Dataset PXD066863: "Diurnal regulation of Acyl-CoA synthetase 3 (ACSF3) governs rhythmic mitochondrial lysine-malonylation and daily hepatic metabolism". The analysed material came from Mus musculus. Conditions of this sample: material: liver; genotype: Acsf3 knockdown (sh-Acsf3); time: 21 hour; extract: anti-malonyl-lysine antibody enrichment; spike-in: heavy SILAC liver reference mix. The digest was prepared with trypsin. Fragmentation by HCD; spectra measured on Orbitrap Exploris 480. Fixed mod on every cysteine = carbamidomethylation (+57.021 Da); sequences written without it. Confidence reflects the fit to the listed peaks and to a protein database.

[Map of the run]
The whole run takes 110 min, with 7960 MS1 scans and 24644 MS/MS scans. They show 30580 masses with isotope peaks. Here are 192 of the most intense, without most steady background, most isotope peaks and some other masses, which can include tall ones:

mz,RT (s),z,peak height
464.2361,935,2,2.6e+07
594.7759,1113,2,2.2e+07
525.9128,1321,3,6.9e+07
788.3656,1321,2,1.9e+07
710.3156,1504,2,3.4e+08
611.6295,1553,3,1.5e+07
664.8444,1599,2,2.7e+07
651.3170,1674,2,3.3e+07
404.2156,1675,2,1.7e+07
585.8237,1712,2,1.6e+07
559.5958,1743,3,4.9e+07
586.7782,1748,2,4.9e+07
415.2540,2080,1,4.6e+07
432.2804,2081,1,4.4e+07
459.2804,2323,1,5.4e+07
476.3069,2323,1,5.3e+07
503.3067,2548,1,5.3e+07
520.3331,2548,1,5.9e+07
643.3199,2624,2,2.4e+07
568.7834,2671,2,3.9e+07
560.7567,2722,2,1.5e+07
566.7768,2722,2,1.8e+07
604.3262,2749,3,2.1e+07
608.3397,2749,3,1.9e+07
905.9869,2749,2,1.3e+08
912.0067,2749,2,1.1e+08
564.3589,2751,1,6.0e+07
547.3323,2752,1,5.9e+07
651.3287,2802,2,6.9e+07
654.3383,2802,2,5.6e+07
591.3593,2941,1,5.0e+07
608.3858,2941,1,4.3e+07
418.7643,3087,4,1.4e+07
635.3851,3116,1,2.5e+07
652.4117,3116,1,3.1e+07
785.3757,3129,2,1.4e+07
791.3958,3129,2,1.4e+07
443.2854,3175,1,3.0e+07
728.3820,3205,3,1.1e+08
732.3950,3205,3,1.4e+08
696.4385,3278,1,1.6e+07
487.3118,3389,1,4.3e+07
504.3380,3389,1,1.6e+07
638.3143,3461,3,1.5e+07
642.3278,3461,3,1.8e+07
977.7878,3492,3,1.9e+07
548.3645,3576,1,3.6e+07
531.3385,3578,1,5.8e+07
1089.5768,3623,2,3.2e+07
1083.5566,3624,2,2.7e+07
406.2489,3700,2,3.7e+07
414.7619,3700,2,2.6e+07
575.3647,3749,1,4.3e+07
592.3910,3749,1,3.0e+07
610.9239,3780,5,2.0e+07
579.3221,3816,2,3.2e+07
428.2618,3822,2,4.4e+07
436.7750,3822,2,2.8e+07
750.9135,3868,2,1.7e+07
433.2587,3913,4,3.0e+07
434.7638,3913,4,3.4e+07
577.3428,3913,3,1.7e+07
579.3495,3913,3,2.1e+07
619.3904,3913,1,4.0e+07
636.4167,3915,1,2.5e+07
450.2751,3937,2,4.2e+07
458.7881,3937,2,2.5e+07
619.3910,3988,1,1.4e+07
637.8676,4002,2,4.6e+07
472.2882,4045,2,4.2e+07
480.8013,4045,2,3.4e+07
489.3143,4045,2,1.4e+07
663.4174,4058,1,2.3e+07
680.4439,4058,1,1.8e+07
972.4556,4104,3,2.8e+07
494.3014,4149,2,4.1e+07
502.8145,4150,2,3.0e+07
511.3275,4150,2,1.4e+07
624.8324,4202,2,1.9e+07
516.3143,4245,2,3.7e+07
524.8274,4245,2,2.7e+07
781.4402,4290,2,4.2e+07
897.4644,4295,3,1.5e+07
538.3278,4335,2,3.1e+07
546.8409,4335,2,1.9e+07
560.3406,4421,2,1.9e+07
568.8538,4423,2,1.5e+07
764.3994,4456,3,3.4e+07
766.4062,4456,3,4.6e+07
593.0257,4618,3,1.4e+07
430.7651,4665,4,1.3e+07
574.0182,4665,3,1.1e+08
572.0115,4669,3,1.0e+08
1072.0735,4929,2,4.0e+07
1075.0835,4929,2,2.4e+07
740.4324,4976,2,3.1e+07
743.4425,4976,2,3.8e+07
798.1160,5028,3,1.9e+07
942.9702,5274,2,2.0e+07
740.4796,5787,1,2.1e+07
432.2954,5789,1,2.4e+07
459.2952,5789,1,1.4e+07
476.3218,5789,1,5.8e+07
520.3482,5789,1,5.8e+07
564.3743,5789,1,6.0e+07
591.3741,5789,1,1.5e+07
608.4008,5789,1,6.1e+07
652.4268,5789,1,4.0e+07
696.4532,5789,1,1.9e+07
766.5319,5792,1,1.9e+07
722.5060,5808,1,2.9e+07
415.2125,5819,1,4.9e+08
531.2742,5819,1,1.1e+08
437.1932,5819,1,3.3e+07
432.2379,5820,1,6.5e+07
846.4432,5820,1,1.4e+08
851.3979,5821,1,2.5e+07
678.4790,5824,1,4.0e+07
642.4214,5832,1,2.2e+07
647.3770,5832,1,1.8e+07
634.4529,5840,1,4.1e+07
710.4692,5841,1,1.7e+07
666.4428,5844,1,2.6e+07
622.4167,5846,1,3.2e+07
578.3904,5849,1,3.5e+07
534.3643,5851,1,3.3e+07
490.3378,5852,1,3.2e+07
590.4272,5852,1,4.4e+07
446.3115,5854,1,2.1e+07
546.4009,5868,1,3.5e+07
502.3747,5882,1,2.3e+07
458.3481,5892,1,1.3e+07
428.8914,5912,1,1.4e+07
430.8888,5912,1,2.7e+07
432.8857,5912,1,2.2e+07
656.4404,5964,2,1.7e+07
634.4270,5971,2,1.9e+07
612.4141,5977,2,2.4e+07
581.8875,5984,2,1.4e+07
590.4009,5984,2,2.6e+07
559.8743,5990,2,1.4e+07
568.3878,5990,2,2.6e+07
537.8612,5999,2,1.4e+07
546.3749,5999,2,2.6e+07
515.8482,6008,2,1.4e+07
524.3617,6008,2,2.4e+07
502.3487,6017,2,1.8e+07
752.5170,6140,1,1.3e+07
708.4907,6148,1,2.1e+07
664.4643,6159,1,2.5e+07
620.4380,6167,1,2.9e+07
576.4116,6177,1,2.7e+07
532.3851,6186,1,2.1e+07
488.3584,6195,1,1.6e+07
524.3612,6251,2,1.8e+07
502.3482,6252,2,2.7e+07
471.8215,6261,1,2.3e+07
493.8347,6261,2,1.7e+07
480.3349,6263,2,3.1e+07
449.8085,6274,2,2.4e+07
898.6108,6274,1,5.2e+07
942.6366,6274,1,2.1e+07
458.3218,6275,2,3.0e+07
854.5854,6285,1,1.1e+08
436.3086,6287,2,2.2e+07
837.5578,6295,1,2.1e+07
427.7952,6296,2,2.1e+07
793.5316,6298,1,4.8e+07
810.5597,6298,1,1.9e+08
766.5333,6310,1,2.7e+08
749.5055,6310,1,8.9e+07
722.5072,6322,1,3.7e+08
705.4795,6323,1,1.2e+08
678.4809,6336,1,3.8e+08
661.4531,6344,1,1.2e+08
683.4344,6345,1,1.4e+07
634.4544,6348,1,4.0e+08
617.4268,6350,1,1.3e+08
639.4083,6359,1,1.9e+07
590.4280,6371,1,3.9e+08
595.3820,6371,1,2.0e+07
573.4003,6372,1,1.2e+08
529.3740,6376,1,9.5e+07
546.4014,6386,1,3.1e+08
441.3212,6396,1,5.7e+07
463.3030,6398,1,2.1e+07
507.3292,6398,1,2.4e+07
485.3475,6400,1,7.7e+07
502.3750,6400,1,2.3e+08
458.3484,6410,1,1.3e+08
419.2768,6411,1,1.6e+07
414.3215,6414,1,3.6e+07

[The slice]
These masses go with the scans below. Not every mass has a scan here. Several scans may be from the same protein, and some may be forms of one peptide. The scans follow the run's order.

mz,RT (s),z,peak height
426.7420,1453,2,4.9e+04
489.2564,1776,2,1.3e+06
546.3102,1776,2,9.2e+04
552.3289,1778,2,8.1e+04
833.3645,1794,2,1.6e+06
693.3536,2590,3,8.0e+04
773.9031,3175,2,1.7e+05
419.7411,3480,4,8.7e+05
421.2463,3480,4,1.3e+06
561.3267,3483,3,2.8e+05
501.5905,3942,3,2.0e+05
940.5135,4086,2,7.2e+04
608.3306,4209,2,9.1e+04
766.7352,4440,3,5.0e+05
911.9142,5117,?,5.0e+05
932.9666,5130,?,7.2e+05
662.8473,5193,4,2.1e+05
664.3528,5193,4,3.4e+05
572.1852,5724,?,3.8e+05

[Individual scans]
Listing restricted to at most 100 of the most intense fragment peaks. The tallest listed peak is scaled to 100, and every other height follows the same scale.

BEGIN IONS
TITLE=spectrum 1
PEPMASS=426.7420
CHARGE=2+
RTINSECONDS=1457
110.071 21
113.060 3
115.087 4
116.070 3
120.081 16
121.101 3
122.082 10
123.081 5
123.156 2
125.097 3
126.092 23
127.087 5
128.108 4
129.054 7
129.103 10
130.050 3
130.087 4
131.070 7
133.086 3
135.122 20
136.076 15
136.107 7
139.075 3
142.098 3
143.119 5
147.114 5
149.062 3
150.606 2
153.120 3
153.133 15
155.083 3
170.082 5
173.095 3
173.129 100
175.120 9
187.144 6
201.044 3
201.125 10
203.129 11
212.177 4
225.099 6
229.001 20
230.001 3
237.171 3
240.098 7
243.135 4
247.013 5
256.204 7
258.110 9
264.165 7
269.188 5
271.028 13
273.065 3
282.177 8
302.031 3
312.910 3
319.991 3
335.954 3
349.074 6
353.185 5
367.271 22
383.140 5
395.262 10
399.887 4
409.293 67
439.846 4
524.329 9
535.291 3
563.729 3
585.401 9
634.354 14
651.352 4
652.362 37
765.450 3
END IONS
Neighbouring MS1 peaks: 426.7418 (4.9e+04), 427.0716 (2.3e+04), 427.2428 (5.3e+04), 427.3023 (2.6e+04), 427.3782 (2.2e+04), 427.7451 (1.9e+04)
Proposed peptide: SIEQLEK(+6.02) (0.99)
From: Glycerol-3-phosphate dehydrogenase [NAD(+)], cytoplasmic (Gpd1, P13707)
Fragment matches:
  173.129 a2
  652.362 y5
  135.122 y1-H2O
  153.133 y1
  634.354 y5-H2O
  201.125 b2
  395.262 y3
  282.177 y2
  136.107 y1-NH3
  264.165 y2-H2O
  765.450 y6

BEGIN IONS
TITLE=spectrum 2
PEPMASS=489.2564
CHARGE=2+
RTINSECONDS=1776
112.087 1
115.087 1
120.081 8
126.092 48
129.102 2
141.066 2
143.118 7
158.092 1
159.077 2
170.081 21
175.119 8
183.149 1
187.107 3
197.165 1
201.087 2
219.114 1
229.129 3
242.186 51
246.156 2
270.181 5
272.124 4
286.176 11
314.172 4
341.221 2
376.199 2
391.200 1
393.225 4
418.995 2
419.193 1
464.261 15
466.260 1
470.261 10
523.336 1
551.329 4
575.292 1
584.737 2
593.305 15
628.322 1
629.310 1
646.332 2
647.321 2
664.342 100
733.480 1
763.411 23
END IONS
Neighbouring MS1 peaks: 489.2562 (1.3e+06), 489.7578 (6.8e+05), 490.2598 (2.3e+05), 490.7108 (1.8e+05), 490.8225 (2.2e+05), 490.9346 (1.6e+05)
Proposed peptide: K(+86.00)VAEAFAR (0.99)
From: Glycerol-3-phosphate dehydrogenase [NAD(+)], cytoplasmic (Gpd1, P13707)
Fragment matches:
  664.342 y6
  763.411 y7
  593.305 y5
  464.261 y4
  286.176 a2
  175.119 y1
  120.081 imm F
  314.172 b2
  393.225 y3
  272.124 int AEA
  187.107 a1
  229.129 y2-NH3
  376.199 y3-NH3
  646.332 y6-H2O
  647.321 y6-NH3
  246.156 y2
  201.087 int AE
  575.292 y5-H2O
  158.092 y1-NH3
  419.193 int AEAF
  112.087 imm R-NH3
  219.114 int AF

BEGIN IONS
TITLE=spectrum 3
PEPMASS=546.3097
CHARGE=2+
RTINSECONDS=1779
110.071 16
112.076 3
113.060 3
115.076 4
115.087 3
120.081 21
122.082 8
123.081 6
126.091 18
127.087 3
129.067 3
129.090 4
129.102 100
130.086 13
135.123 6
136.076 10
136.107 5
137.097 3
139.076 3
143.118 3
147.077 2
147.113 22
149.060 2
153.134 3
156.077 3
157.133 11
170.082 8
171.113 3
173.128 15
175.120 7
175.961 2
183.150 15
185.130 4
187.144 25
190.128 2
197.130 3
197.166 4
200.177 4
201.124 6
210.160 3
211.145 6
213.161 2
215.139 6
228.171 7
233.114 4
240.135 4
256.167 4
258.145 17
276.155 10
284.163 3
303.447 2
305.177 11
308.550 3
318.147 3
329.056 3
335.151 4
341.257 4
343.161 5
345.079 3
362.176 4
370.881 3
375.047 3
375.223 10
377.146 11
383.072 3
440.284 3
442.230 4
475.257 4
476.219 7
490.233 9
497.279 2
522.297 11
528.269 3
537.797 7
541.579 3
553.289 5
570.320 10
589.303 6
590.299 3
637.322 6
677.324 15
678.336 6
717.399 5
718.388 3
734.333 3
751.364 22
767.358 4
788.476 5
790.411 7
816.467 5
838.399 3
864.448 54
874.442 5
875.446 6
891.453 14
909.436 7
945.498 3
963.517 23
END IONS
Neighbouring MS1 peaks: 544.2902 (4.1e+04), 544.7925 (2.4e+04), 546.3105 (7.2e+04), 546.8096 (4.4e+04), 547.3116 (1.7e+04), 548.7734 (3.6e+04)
Proposed peptide: KVINDFVEK (0.99)
From: Alpha-1-antitrypsin 1-3 (Serpina1c, Q00896) (or a close relative)
Fragment matches:
  129.102 y1-H2O
  864.448 y7
  963.517 y8
  147.113 y1
  751.364 y6
  120.081 imm F
  258.145 y2-H2O
  130.086 y1-NH3
  522.297 y4
  377.146 int NDF
  570.320 b5
  276.155 y2
  375.223 y3
  490.233 int INDF
  537.797 p-NH3²⁺
  228.171 b2
  476.219 int NDFV
  211.145 b2-NH3
  637.322 y5
  717.399 b6
  343.161 int IND
  816.467 b7
  553.289 b5-NH3
  442.230 int VIND
  200.177 a2
  341.257 b3
  945.498 b8
  734.333 y6-NH3
  210.160 b2-H2O

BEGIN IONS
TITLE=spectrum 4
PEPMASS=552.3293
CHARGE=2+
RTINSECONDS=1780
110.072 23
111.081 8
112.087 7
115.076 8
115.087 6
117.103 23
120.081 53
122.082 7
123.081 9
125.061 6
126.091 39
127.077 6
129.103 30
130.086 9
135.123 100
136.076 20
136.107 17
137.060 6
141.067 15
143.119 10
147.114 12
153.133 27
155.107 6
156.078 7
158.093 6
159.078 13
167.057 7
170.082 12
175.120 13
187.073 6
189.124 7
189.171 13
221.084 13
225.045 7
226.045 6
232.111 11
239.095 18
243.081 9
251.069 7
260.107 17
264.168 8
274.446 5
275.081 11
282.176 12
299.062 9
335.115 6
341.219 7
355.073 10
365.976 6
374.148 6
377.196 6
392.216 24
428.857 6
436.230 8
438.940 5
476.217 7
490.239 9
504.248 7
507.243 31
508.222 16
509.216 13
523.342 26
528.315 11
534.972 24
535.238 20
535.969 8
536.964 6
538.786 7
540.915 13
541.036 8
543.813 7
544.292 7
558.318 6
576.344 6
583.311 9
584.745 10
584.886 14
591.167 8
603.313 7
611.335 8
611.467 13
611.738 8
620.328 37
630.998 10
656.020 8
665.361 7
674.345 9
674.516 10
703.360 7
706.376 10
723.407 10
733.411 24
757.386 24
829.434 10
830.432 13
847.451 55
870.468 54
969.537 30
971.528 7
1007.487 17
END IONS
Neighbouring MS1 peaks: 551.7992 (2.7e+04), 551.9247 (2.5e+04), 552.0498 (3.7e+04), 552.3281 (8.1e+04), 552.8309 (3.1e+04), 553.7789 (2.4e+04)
Proposed peptide: K(+6.02)VINDFVEK(+6.02) (0.99)
From: Alpha-1-antitrypsin 1-3 (Serpina1c, Q00896) (or a close relative)
Fragment matches:
  135.123 y1-H2O
  870.468 y7
  120.081 imm F
  969.537 y8
  153.133 y1
  757.386 y6
  136.107 y1-NH3
  282.176 y2
  528.315 y4
  723.407 b6
  264.168 y2-H2O
  543.813 p-NH3²⁺
  576.344 b5

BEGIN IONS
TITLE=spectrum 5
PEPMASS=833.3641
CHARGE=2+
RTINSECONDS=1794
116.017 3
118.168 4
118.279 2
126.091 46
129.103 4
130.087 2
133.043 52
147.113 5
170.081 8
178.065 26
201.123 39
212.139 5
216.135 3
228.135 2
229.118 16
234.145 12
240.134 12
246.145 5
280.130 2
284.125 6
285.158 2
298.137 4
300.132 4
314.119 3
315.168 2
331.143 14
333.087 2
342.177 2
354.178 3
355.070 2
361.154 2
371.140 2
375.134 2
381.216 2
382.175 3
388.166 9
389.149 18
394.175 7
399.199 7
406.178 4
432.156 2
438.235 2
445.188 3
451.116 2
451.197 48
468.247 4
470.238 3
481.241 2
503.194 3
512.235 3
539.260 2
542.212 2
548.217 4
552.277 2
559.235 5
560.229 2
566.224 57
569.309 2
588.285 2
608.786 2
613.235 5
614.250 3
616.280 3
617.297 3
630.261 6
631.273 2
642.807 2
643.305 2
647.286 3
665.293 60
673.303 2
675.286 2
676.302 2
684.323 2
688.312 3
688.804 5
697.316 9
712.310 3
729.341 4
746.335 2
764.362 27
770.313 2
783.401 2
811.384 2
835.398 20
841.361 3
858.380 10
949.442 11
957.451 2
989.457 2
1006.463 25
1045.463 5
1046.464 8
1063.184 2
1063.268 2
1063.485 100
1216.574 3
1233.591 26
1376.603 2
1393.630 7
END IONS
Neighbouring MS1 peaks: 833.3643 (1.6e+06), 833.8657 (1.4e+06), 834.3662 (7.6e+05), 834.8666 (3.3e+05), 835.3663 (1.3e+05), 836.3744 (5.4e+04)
Proposed peptide: DICK(+86.00)GGNAVVDGCSK (0.99)
From: Glutamate--cysteine ligase catalytic subunit (Gclc, P97494)
Fragment matches:
  1063.485 y11
  665.293 y6
  566.224 y5
  133.043 imm C(cam)
  451.197 y4
  201.123 a2
  764.362 y7
  1006.463 y10
  835.398 y8
  389.149 b3
  229.118 b2
  234.145 y2
  949.442 y9
  1046.464 y11-NH3
  394.175 y3
  147.113 y1
  300.132 int GGNA
  129.103 y1-H2O
  548.217 y5-H2O
  647.286 y6-H2O
  216.135 y2-H2O
  371.140 b3-H2O
  130.087 y1-NH3
  361.154 a3
  375.134 int CK(+86.00)
  432.156 int CK(+86.00)G
  333.087 int DGC
  342.177 int GNAV
  285.158 int NAV

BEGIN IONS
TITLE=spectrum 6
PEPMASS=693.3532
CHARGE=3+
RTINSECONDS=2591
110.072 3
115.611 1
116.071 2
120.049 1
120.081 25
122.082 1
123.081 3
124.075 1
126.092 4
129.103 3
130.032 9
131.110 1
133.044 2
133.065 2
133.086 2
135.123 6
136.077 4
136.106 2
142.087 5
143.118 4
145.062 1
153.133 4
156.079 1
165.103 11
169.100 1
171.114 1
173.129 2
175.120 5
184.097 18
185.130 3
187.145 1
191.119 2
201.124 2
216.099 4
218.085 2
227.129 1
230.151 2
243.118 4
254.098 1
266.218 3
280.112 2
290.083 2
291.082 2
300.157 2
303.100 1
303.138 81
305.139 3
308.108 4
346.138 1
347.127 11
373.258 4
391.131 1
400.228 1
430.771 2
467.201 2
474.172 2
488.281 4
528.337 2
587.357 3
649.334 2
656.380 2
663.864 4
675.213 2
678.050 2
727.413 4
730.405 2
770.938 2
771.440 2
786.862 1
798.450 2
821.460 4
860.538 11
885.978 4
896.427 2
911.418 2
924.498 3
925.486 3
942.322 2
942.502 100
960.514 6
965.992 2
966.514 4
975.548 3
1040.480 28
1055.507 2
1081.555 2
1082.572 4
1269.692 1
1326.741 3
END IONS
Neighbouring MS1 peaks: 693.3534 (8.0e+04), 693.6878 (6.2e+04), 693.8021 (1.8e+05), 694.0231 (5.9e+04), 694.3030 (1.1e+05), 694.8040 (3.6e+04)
Proposed peptide: FCETTIGCK(+6.02)DPAQGQLLK(+6.02) (0.95)
From: Glycerol-3-phosphate dehydrogenase [NAD(+)], cytoplasmic (Gpd1, P13707)
Fragment matches:
  120.081 imm F
  860.538 y8
  135.123 y1-H2O
  308.108 b2
  488.281 y9²⁺
  663.864 y12²⁺
  885.978 y16²⁺
  153.133 y1
  821.460 y15²⁺
  1326.741 y12
  266.218 y2
  975.548 y9
  136.106 y1-NH3
  280.112 a2
  771.440 y14²⁺+i
  770.938 y14²⁺
  133.044 imm C(cam)
  965.992 y17²⁺
  430.771 y8²⁺
  1269.692 y11

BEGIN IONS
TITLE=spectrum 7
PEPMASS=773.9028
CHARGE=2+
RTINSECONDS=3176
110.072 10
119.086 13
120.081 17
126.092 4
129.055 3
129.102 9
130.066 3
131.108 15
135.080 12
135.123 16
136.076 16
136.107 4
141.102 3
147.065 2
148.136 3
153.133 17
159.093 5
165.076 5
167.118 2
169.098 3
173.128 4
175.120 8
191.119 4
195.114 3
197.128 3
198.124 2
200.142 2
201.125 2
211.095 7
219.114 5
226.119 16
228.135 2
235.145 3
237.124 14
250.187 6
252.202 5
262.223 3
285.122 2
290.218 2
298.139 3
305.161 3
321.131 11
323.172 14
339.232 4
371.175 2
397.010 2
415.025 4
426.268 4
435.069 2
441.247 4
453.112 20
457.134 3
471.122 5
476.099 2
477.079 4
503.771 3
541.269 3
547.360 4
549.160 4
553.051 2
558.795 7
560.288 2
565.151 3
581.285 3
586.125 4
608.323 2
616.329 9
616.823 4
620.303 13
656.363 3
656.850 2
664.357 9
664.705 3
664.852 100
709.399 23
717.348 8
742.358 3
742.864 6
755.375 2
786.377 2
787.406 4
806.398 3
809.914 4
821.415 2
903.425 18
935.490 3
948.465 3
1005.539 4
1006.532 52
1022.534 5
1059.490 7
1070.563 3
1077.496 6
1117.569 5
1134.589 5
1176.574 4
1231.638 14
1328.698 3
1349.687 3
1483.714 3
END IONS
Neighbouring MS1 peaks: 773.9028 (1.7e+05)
Proposed peptide: FAPPQPAEPWSSVK(+6.02) (0.99)
From: Carboxylesterase 1F (Ces1f, Q91WU0) (or a close relative)
Fragment matches:
  664.852 y12²⁺
  1006.532 y9
  709.399 y6
  153.133 y1
  120.081 imm F
  135.123 y1-H2O
  226.119 int PQ
  323.172 int PPQ
  1231.638 y11
  620.303 int PPQPAE
  616.329 y11²⁺
  558.795 y10-H2O²⁺
  1134.589 y10
  159.093 imm W
  219.114 b2
  252.202 y2
  1117.569 y10-NH3
  339.232 y3
  136.107 y1-NH3
  426.268 y4
  191.119 a2
  1328.698 y12
  195.114 int PP
  141.102 int AP-CO
  169.098 int AP
  298.139 int PAE
  503.771 y9²⁺
  371.175 int PWS
  821.415 y7-NH3
  198.124 int PQ-CO
  167.118 int PP-CO

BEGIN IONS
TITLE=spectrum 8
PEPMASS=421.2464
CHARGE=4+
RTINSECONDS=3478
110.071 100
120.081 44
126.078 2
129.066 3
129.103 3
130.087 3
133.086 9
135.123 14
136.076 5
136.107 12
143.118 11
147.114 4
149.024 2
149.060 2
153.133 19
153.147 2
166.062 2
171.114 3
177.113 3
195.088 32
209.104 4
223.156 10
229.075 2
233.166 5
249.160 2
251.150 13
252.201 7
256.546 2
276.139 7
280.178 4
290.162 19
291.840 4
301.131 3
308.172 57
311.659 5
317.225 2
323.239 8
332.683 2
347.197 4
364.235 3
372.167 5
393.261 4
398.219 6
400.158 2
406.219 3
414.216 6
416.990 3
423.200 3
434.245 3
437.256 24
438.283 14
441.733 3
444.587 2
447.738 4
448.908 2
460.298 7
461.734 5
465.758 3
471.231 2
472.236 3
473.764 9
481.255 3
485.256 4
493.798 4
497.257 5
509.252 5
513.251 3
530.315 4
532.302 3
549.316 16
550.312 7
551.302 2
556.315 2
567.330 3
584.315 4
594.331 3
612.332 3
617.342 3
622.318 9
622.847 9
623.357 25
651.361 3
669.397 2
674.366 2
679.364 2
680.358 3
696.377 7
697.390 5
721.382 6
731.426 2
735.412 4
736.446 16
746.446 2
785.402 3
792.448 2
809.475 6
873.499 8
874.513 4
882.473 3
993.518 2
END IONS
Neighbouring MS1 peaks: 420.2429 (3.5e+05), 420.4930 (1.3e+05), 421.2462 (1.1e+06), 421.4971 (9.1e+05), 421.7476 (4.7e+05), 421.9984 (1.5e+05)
Proposed peptide: HGILQFLHIYHAVK(+6.02) (0.99)
From: Glutamate--cysteine ligase catalytic subunit (Gclc, P97494)
Fragment matches:
  110.071 imm H
  308.172 b3
  120.081 imm F
  195.088 b2
  623.357 y5
  437.256 y7²⁺
  290.162 b3-H2O
  153.133 y1
  736.446 y6
  549.316 b5
  135.123 y1-H2O
  251.150 int LH
  136.107 y1-NH3
  143.118 int GI-CO
  223.156 int LH-CO
  622.847 y10-NH3²⁺
  473.764 b8²⁺
  323.239 y3
  873.499 y7
  252.201 y2
  696.377 b6
  460.298 y4
  398.219 int FLH
  809.475 b7
  414.216 int HIY
  372.167 int YHA
  136.076 imm Y
  291.840 y7³⁺
  280.178 a3
  209.104 int HA
  530.315 b9²⁺
  493.798 y8²⁺
  364.235 int LHI
  301.131 int YH
  567.330 y9²⁺
  416.990 p-NH3⁴⁺
  171.114 int GI
  680.358 b11²⁺
  792.448 b7-NH3
  679.364 b6-NH3

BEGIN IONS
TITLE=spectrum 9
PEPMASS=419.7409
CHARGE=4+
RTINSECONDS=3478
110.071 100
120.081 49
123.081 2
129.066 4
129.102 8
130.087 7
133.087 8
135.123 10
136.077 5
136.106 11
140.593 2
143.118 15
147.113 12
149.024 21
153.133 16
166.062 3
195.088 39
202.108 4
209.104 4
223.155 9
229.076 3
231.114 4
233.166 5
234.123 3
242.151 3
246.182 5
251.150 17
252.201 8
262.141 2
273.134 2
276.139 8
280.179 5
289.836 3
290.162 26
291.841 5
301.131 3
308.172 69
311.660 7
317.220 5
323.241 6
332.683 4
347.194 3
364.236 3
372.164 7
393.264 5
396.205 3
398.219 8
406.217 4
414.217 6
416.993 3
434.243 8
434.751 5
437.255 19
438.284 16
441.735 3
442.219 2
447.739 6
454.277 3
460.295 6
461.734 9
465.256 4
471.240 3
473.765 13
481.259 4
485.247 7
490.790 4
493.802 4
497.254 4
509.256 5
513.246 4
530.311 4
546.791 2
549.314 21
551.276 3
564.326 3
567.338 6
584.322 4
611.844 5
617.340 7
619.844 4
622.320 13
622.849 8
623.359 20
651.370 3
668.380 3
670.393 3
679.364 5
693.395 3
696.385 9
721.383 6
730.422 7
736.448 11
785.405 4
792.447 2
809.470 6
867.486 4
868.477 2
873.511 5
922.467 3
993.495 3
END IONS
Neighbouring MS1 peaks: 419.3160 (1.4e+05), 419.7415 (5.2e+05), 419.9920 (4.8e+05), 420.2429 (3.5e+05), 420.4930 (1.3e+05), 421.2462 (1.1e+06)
Against scan 8, the neutral mass is about 6.02 Da lighter. Shared peaks include that scan's b2, b3, b5, b6, b7, b8²⁺ and b9²⁺. Shifted by that mass: that scan's y1 to 147.113, y2 to 246.182, y3 to 317.220, y4 to 454.277, y5 to 617.340.
Proposed peptide: HGILQFLHIYHAVK (0.99)
From: Glutamate--cysteine ligase catalytic subunit (Gclc, P97494)
Fragment matches:
  110.071 imm H
  308.172 b3
  120.081 imm F
  195.088 b2
  290.162 b3-H2O
  549.314 b5
  437.255 y4-NH3
  251.150 int LH
  473.765 b8²⁺
  147.113 y1
  696.385 b6
  223.155 int LH-CO
  129.102 y1-H2O
  434.243 y7²⁺
  398.219 int FLH
  130.087 y1-NH3
  730.422 y6
  617.340 y5
  414.217 int HIY
  809.470 b7
  280.179 a3
  317.220 y3
  246.182 y2
  136.077 imm Y
  679.364 b6-NH3
  611.844 b10²⁺
  530.311 b9²⁺
  619.844 y10-NH3²⁺
  465.256 b8-NH3²⁺
  867.486 y7
  209.104 int HA
  490.790 y8²⁺
  471.240 int YHAV
  454.277 y4
  564.326 y9²⁺
  364.236 int LHI
  242.151 int LQ
  301.131 int YH
  551.276 int HIYH
  289.836 y7³⁺
  792.447 b7-NH3
  273.134 int YH-CO

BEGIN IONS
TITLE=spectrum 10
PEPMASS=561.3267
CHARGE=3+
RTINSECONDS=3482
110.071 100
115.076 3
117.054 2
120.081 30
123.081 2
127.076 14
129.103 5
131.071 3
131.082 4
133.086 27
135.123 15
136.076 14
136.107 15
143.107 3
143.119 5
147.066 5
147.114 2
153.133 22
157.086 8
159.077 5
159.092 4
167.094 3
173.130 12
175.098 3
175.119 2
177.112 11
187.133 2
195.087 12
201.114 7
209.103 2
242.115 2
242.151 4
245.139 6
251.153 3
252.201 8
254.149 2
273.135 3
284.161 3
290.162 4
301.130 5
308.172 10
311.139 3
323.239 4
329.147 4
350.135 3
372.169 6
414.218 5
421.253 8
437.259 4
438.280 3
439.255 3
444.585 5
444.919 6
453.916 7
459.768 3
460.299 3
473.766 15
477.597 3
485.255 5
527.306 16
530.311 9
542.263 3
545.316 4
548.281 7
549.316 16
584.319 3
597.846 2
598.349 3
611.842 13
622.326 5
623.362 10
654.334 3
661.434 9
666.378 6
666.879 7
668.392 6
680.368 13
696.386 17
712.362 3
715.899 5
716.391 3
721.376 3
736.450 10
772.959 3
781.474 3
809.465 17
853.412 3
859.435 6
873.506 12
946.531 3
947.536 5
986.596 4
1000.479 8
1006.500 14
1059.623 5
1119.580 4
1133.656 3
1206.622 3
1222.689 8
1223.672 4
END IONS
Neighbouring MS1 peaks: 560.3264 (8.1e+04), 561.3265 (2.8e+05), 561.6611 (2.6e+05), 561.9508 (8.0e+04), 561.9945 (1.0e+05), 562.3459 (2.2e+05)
The same neutral mass as scan 8, at another charge and at about the same time. Recurring here: scan 8's y1, y2, y3, y4, y5, y6, y7 and y7²⁺.
Proposed peptide: HGILQFLHIYHAVK(+6.02) (0.99)
From: Glutamate--cysteine ligase catalytic subunit (Gclc, P97494)
Fragment matches:
  110.071 imm H
  120.081 imm F
  153.133 y1
  809.465 b7
  696.386 b6
  549.316 b5
  136.107 y1-NH3
  473.766 b8²⁺
  135.123 y1-H2O
  136.076 imm Y
  680.368 b11²⁺
  611.842 b10²⁺
  873.506 y7
  195.087 b2
  736.450 y6
  623.362 y5
  308.172 b3
  530.311 b9²⁺
  421.253 b4
  252.201 y2
  1222.689 b10
  668.392 a6
  372.169 int YHA
  715.899 b12²⁺
  1059.623 b9
  301.130 int YH
  485.255 int IYHA
  437.259 y7²⁺
  242.151 int LQ
  986.596 y8
  290.162 b3-H2O
  323.239 y3
  251.153 int LH
  1133.656 y9
  460.299 y4
  946.531 b8
  781.474 a7
  273.135 int YH-CO
  167.094 a2
  772.959 y13²⁺
  209.103 int HA

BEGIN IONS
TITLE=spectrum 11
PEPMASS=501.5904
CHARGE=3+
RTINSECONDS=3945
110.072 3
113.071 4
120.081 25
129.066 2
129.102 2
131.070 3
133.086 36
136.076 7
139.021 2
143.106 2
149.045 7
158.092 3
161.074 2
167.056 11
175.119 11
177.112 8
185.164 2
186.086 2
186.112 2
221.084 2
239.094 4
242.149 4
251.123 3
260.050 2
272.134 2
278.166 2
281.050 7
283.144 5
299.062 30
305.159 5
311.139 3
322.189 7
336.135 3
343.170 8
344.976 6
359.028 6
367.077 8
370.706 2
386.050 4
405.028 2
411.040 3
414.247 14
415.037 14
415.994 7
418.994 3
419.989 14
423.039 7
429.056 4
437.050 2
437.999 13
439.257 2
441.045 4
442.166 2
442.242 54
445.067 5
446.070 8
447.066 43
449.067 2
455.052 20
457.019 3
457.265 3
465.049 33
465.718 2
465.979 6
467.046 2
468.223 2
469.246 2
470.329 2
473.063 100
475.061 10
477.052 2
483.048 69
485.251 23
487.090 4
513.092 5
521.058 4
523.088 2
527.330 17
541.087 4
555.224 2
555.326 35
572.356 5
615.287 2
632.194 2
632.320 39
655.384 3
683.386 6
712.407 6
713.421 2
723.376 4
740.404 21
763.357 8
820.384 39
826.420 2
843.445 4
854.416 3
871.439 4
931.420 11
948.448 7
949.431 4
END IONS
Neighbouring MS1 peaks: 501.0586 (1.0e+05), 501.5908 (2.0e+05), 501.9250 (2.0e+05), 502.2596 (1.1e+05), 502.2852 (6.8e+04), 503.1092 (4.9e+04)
Proposed peptide: RDAVLQGMFYFR (0.99)
From: Glutamate--cysteine ligase catalytic subunit (Gclc, P97494)
Fragment matches:
  442.242 b4
  632.320 y4
  820.384 y6
  555.326 b5
  120.081 imm F
  485.251 y3
  740.404 b7
  527.330 a5
  414.247 a4
  175.119 y1
  931.420 y7-NH3
  343.170 b3
  763.357 y5
  322.189 y2
  136.076 imm Y
  948.448 y7
  712.407 a7
  683.386 b6
  305.159 y2-NH3
  871.439 b8
  723.376 b7-NH3
  158.092 y1-NH3
  854.416 b8-NH3
  468.223 y3-NH3
  278.166 b5²⁺
  615.287 y4-NH3
  370.706 b7²⁺
  272.134 b2

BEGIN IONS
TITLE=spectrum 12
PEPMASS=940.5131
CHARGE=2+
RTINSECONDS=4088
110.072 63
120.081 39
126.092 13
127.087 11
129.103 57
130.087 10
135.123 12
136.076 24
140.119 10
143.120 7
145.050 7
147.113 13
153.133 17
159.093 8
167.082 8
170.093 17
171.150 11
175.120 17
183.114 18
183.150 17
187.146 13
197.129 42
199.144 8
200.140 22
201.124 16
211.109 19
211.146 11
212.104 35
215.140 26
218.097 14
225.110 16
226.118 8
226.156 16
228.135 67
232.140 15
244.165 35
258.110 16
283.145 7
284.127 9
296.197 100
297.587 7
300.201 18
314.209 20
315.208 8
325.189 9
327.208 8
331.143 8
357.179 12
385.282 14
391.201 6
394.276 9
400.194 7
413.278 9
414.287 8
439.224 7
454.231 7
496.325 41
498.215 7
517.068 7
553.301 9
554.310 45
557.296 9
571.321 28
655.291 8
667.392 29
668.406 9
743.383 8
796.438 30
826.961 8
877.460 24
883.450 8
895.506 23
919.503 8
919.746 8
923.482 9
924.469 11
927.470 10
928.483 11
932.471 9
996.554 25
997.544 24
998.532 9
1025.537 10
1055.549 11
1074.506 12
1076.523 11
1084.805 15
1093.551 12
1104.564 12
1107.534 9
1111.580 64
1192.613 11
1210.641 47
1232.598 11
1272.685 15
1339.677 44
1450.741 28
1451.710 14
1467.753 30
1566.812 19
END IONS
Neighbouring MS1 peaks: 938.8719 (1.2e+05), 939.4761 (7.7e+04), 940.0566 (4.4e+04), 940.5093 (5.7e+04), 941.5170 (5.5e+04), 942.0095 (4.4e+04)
Proposed peptide: ITVVQEVDTVEICGALK(+6.02) (0.99)
From: Glycerol-3-phosphate dehydrogenase [NAD(+)], cytoplasmic (Gpd1, P13707)
Fragment matches:
  296.197 b3-H2O
  1111.580 y10
  1210.641 y11
  554.310 y5
  1339.677 y12
  197.129 b2-H2O
  1467.753 y13
  796.438 y7
  667.392 y6
  1450.741 y13-NH3
  215.140 b2
  996.554 y9
  895.506 y8
  314.209 b3
  1566.812 y14
  153.133 y1
  385.282 a4
  187.146 a2
  357.179 int VQE
  135.123 y1-H2O
  413.278 b4
  394.276 y4
  331.143 int ICG

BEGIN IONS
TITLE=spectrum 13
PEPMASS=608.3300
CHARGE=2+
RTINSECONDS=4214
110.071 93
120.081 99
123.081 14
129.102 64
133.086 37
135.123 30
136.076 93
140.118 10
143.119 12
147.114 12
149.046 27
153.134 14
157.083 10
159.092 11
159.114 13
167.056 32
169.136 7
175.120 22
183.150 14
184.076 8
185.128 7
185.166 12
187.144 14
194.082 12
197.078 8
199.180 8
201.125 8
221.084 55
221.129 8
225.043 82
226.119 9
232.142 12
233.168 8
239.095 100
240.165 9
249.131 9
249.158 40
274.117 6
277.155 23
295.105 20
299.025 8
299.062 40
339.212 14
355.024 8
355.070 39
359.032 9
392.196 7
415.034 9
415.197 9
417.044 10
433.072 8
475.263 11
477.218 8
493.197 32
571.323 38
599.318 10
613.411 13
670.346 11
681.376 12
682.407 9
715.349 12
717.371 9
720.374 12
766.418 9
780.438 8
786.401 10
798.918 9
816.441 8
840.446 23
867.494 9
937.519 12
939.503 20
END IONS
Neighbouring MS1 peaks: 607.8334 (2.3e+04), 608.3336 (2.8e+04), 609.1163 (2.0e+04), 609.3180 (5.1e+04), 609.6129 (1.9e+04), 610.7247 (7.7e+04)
Proposed peptide: LYVSWVEWK(+6.02) (0.45)
From: Perilipin-2 (Plin2, P43883), if the peptide is right
Fragment matches:
  136.076 imm Y
  249.158 a2
  135.123 y1-H2O
  277.155 b2
  840.446 y6
  939.503 y7
  339.212 y2
  153.134 y1
  159.092 imm W
  599.318 p-H2O²⁺

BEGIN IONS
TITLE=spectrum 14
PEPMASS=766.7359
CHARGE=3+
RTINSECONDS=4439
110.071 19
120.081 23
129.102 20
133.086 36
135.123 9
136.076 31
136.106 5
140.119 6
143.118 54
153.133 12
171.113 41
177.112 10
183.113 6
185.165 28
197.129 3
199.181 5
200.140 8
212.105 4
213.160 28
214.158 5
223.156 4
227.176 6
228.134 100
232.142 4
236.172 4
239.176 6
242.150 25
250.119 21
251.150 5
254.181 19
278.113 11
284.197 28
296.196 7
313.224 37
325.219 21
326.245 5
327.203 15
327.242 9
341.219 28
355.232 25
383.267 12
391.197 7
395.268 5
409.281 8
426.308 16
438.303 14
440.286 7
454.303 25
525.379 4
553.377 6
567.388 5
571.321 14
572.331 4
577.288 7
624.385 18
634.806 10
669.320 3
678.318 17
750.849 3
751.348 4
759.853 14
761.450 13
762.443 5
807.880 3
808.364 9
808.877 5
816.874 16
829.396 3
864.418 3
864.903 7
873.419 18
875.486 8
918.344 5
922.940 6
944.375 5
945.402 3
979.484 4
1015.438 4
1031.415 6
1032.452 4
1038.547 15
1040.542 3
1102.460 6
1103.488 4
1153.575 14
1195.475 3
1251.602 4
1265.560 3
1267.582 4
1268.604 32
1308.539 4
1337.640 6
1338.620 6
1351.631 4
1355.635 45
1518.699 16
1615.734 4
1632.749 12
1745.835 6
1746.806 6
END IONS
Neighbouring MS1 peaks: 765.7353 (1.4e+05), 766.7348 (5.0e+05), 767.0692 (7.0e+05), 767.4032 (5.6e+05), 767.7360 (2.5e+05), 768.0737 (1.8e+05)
Proposed peptide: none found

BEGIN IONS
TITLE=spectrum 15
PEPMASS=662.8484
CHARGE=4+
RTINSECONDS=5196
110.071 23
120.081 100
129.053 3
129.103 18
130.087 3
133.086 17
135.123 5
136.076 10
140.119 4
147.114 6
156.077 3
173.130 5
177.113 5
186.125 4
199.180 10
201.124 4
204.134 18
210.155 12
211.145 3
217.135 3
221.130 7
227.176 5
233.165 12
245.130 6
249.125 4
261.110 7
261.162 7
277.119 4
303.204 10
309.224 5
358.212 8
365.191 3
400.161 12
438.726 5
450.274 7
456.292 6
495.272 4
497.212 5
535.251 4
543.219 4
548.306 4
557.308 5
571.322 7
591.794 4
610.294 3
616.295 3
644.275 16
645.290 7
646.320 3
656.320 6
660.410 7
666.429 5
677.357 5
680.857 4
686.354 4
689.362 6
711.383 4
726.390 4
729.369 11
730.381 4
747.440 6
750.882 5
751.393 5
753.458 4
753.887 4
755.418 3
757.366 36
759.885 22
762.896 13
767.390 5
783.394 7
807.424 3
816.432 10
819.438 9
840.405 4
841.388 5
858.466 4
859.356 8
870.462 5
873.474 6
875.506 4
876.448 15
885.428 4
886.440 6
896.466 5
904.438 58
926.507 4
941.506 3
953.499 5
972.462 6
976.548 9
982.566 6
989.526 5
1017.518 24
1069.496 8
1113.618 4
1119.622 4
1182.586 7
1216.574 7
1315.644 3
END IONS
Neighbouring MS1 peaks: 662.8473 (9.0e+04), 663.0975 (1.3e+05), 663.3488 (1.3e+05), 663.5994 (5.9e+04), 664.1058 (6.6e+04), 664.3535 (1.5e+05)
Proposed peptide: FDHPFLFIIFEEHTQSPIFVGK (0.45); or FDHPFLFIIFEEHTQSPLFVGK (0.45)
From: Alpha-1-antitrypsin 1-3 (Serpina1c, Q00896) (or a close relative)
Fragment matches, taking the likeliest candidate:
  120.081 imm F
  904.438 b7
  757.366 b6
  1017.518 b8
  110.071 imm H
  759.885 y13²⁺
  129.103 y1-H2O
  204.134 y2
  644.275 b5
  876.448 a7
  400.161 b3
  233.165 int FL-CO
  729.369 a6
  199.180 int II-CO
  816.432 y14²⁺
  303.204 y3
  976.548 y9
  358.212 int PFL
  450.274 y4
  660.410 y6
  261.162 int FL
  147.114 y1
  245.130 int PF
  747.440 y7
  886.440 b7-H2O
  989.526 a8
  557.308 y10²⁺
  227.176 int II
  677.357 y12-H2O²⁺
  497.212 b4
  750.882 y13-H2O²⁺
  495.272 int HPFL
  1113.618 y10
  686.354 y12²⁺
  249.125 int FE-CO
  858.466 y8-NH3
  875.506 y8
  186.125 y2-H2O
  277.119 int FE
  543.219 int FEEH
  548.306 y10-H2O²⁺
  130.087 y1-NH3
  807.424 y14-H2O²⁺
  217.135 int PF-CO
  211.145 int PI

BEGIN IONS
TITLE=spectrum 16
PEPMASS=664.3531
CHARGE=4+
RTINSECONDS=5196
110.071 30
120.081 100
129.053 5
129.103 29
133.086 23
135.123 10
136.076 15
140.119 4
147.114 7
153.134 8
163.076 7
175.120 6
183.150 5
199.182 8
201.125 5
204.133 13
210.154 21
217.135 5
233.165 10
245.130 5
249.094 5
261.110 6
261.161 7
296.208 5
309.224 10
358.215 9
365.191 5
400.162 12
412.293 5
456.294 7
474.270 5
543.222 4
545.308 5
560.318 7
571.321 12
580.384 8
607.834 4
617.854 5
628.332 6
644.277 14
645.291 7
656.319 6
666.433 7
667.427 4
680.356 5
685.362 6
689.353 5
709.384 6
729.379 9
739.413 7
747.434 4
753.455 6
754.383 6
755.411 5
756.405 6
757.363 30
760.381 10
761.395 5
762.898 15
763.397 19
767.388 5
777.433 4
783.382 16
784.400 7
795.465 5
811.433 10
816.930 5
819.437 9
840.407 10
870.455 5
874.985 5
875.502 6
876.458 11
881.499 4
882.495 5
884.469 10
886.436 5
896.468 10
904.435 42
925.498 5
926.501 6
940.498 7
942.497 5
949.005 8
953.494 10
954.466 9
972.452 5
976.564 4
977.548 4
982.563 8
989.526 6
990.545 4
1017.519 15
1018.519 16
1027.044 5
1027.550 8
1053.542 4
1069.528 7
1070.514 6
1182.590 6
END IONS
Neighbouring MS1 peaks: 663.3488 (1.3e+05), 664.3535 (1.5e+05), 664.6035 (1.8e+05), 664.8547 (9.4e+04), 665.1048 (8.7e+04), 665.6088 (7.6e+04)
Proposed peptide: FDHPFLFIIFEEHTQSPIFVGK(+6.02) (0.45); or FDHPFLFIIFEEHTQSPLFVGK(+6.02) (0.45)
From: Alpha-1-antitrypsin 1-3 (Serpina1c, Q00896) (or a close relative)
Fragment matches, taking the likeliest candidate:
  120.081 imm F
  904.435 b7
  757.363 b6
  110.071 imm H
  210.154 y2
  763.397 y13²⁺+i
  1018.519 b8+i
  1017.519 b8
  762.898 y13²⁺
  644.277 b5
  400.162 b3
  135.123 y1-H2O
  309.224 y3
  819.437 y14²⁺
  358.215 int PFL
  153.134 y1
  982.563 y9
  560.318 y10²⁺
  456.294 y4
  940.498 y16-H2O²⁺
  666.433 y6
  753.455 y7
  754.383 y13-NH3²⁺
  989.526 a8
  680.356 y12-H2O²⁺
  886.436 b7-H2O
  689.353 y12²⁺
  543.222 int FEEH

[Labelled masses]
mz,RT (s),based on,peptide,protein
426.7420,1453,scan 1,SIEQLEK(+6.02),Gpd1
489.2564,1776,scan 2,K(+86.00)VAEAFAR,Gpd1
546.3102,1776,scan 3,KVINDFVEK,Serpina1c (or a close relative)
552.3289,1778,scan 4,K(+6.02)VINDFVEK(+6.02),Serpina1c (or a close relative)
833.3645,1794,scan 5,DICK(+86.00)GGNAVVDGCSK,Gclc
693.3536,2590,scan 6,FCETTIGCK(+6.02)DPAQGQLLK(+6.02),Gpd1
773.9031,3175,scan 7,FAPPQPAEPWSSVK(+6.02),Ces1f (or a close relative)
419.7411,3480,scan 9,HGILQFLHIYHAVK,Gclc
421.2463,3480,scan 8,HGILQFLHIYHAVK(+6.02),Gclc
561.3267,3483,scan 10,HGILQFLHIYHAVK(+6.02),Gclc
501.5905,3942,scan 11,RDAVLQGMFYFR,Gclc
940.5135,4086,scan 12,ITVVQEVDTVEICGALK(+6.02),Gpd1
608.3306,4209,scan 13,LYVSWVEWK(+6.02) (only a guess),"Plin2, if the peptide is right"
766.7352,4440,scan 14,unknown,-
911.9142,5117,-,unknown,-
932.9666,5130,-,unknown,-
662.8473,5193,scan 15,FDHPFLFIIFEEHTQSPIFVGK (I or L uncertain),Serpina1c (or a close relative)
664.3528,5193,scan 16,FDHPFLFIIFEEHTQSPIFVGK(+6.02) (I or L uncertain),Serpina1c (or a close relative)
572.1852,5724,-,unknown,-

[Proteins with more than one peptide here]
- Scans 1, 2, 6 and 12: 4 peptides of Glycerol-3-phosphate dehydrogenase [NAD(+)], cytoplasmic (Gpd1, P13707). These scans cover residues 161-178, 188-204, 272-279 and 283-289 of its 349 residues.
- Scans 3, 4, 15 and 16: 2 peptides of Alpha-1-antitrypsin 1-3 (Serpina1c, Q00896). These scans cover residues 173-181 and 385-406 of its 412 residues. Each could also come from a close relative.
- Scans 5, 8, 9, 10 and 11: 3 peptides of Glutamate--cysteine ligase catalytic subunit (Gclc, P97494). These scans cover residues 25-38, 476-487 and 489-503 of its 637 residues.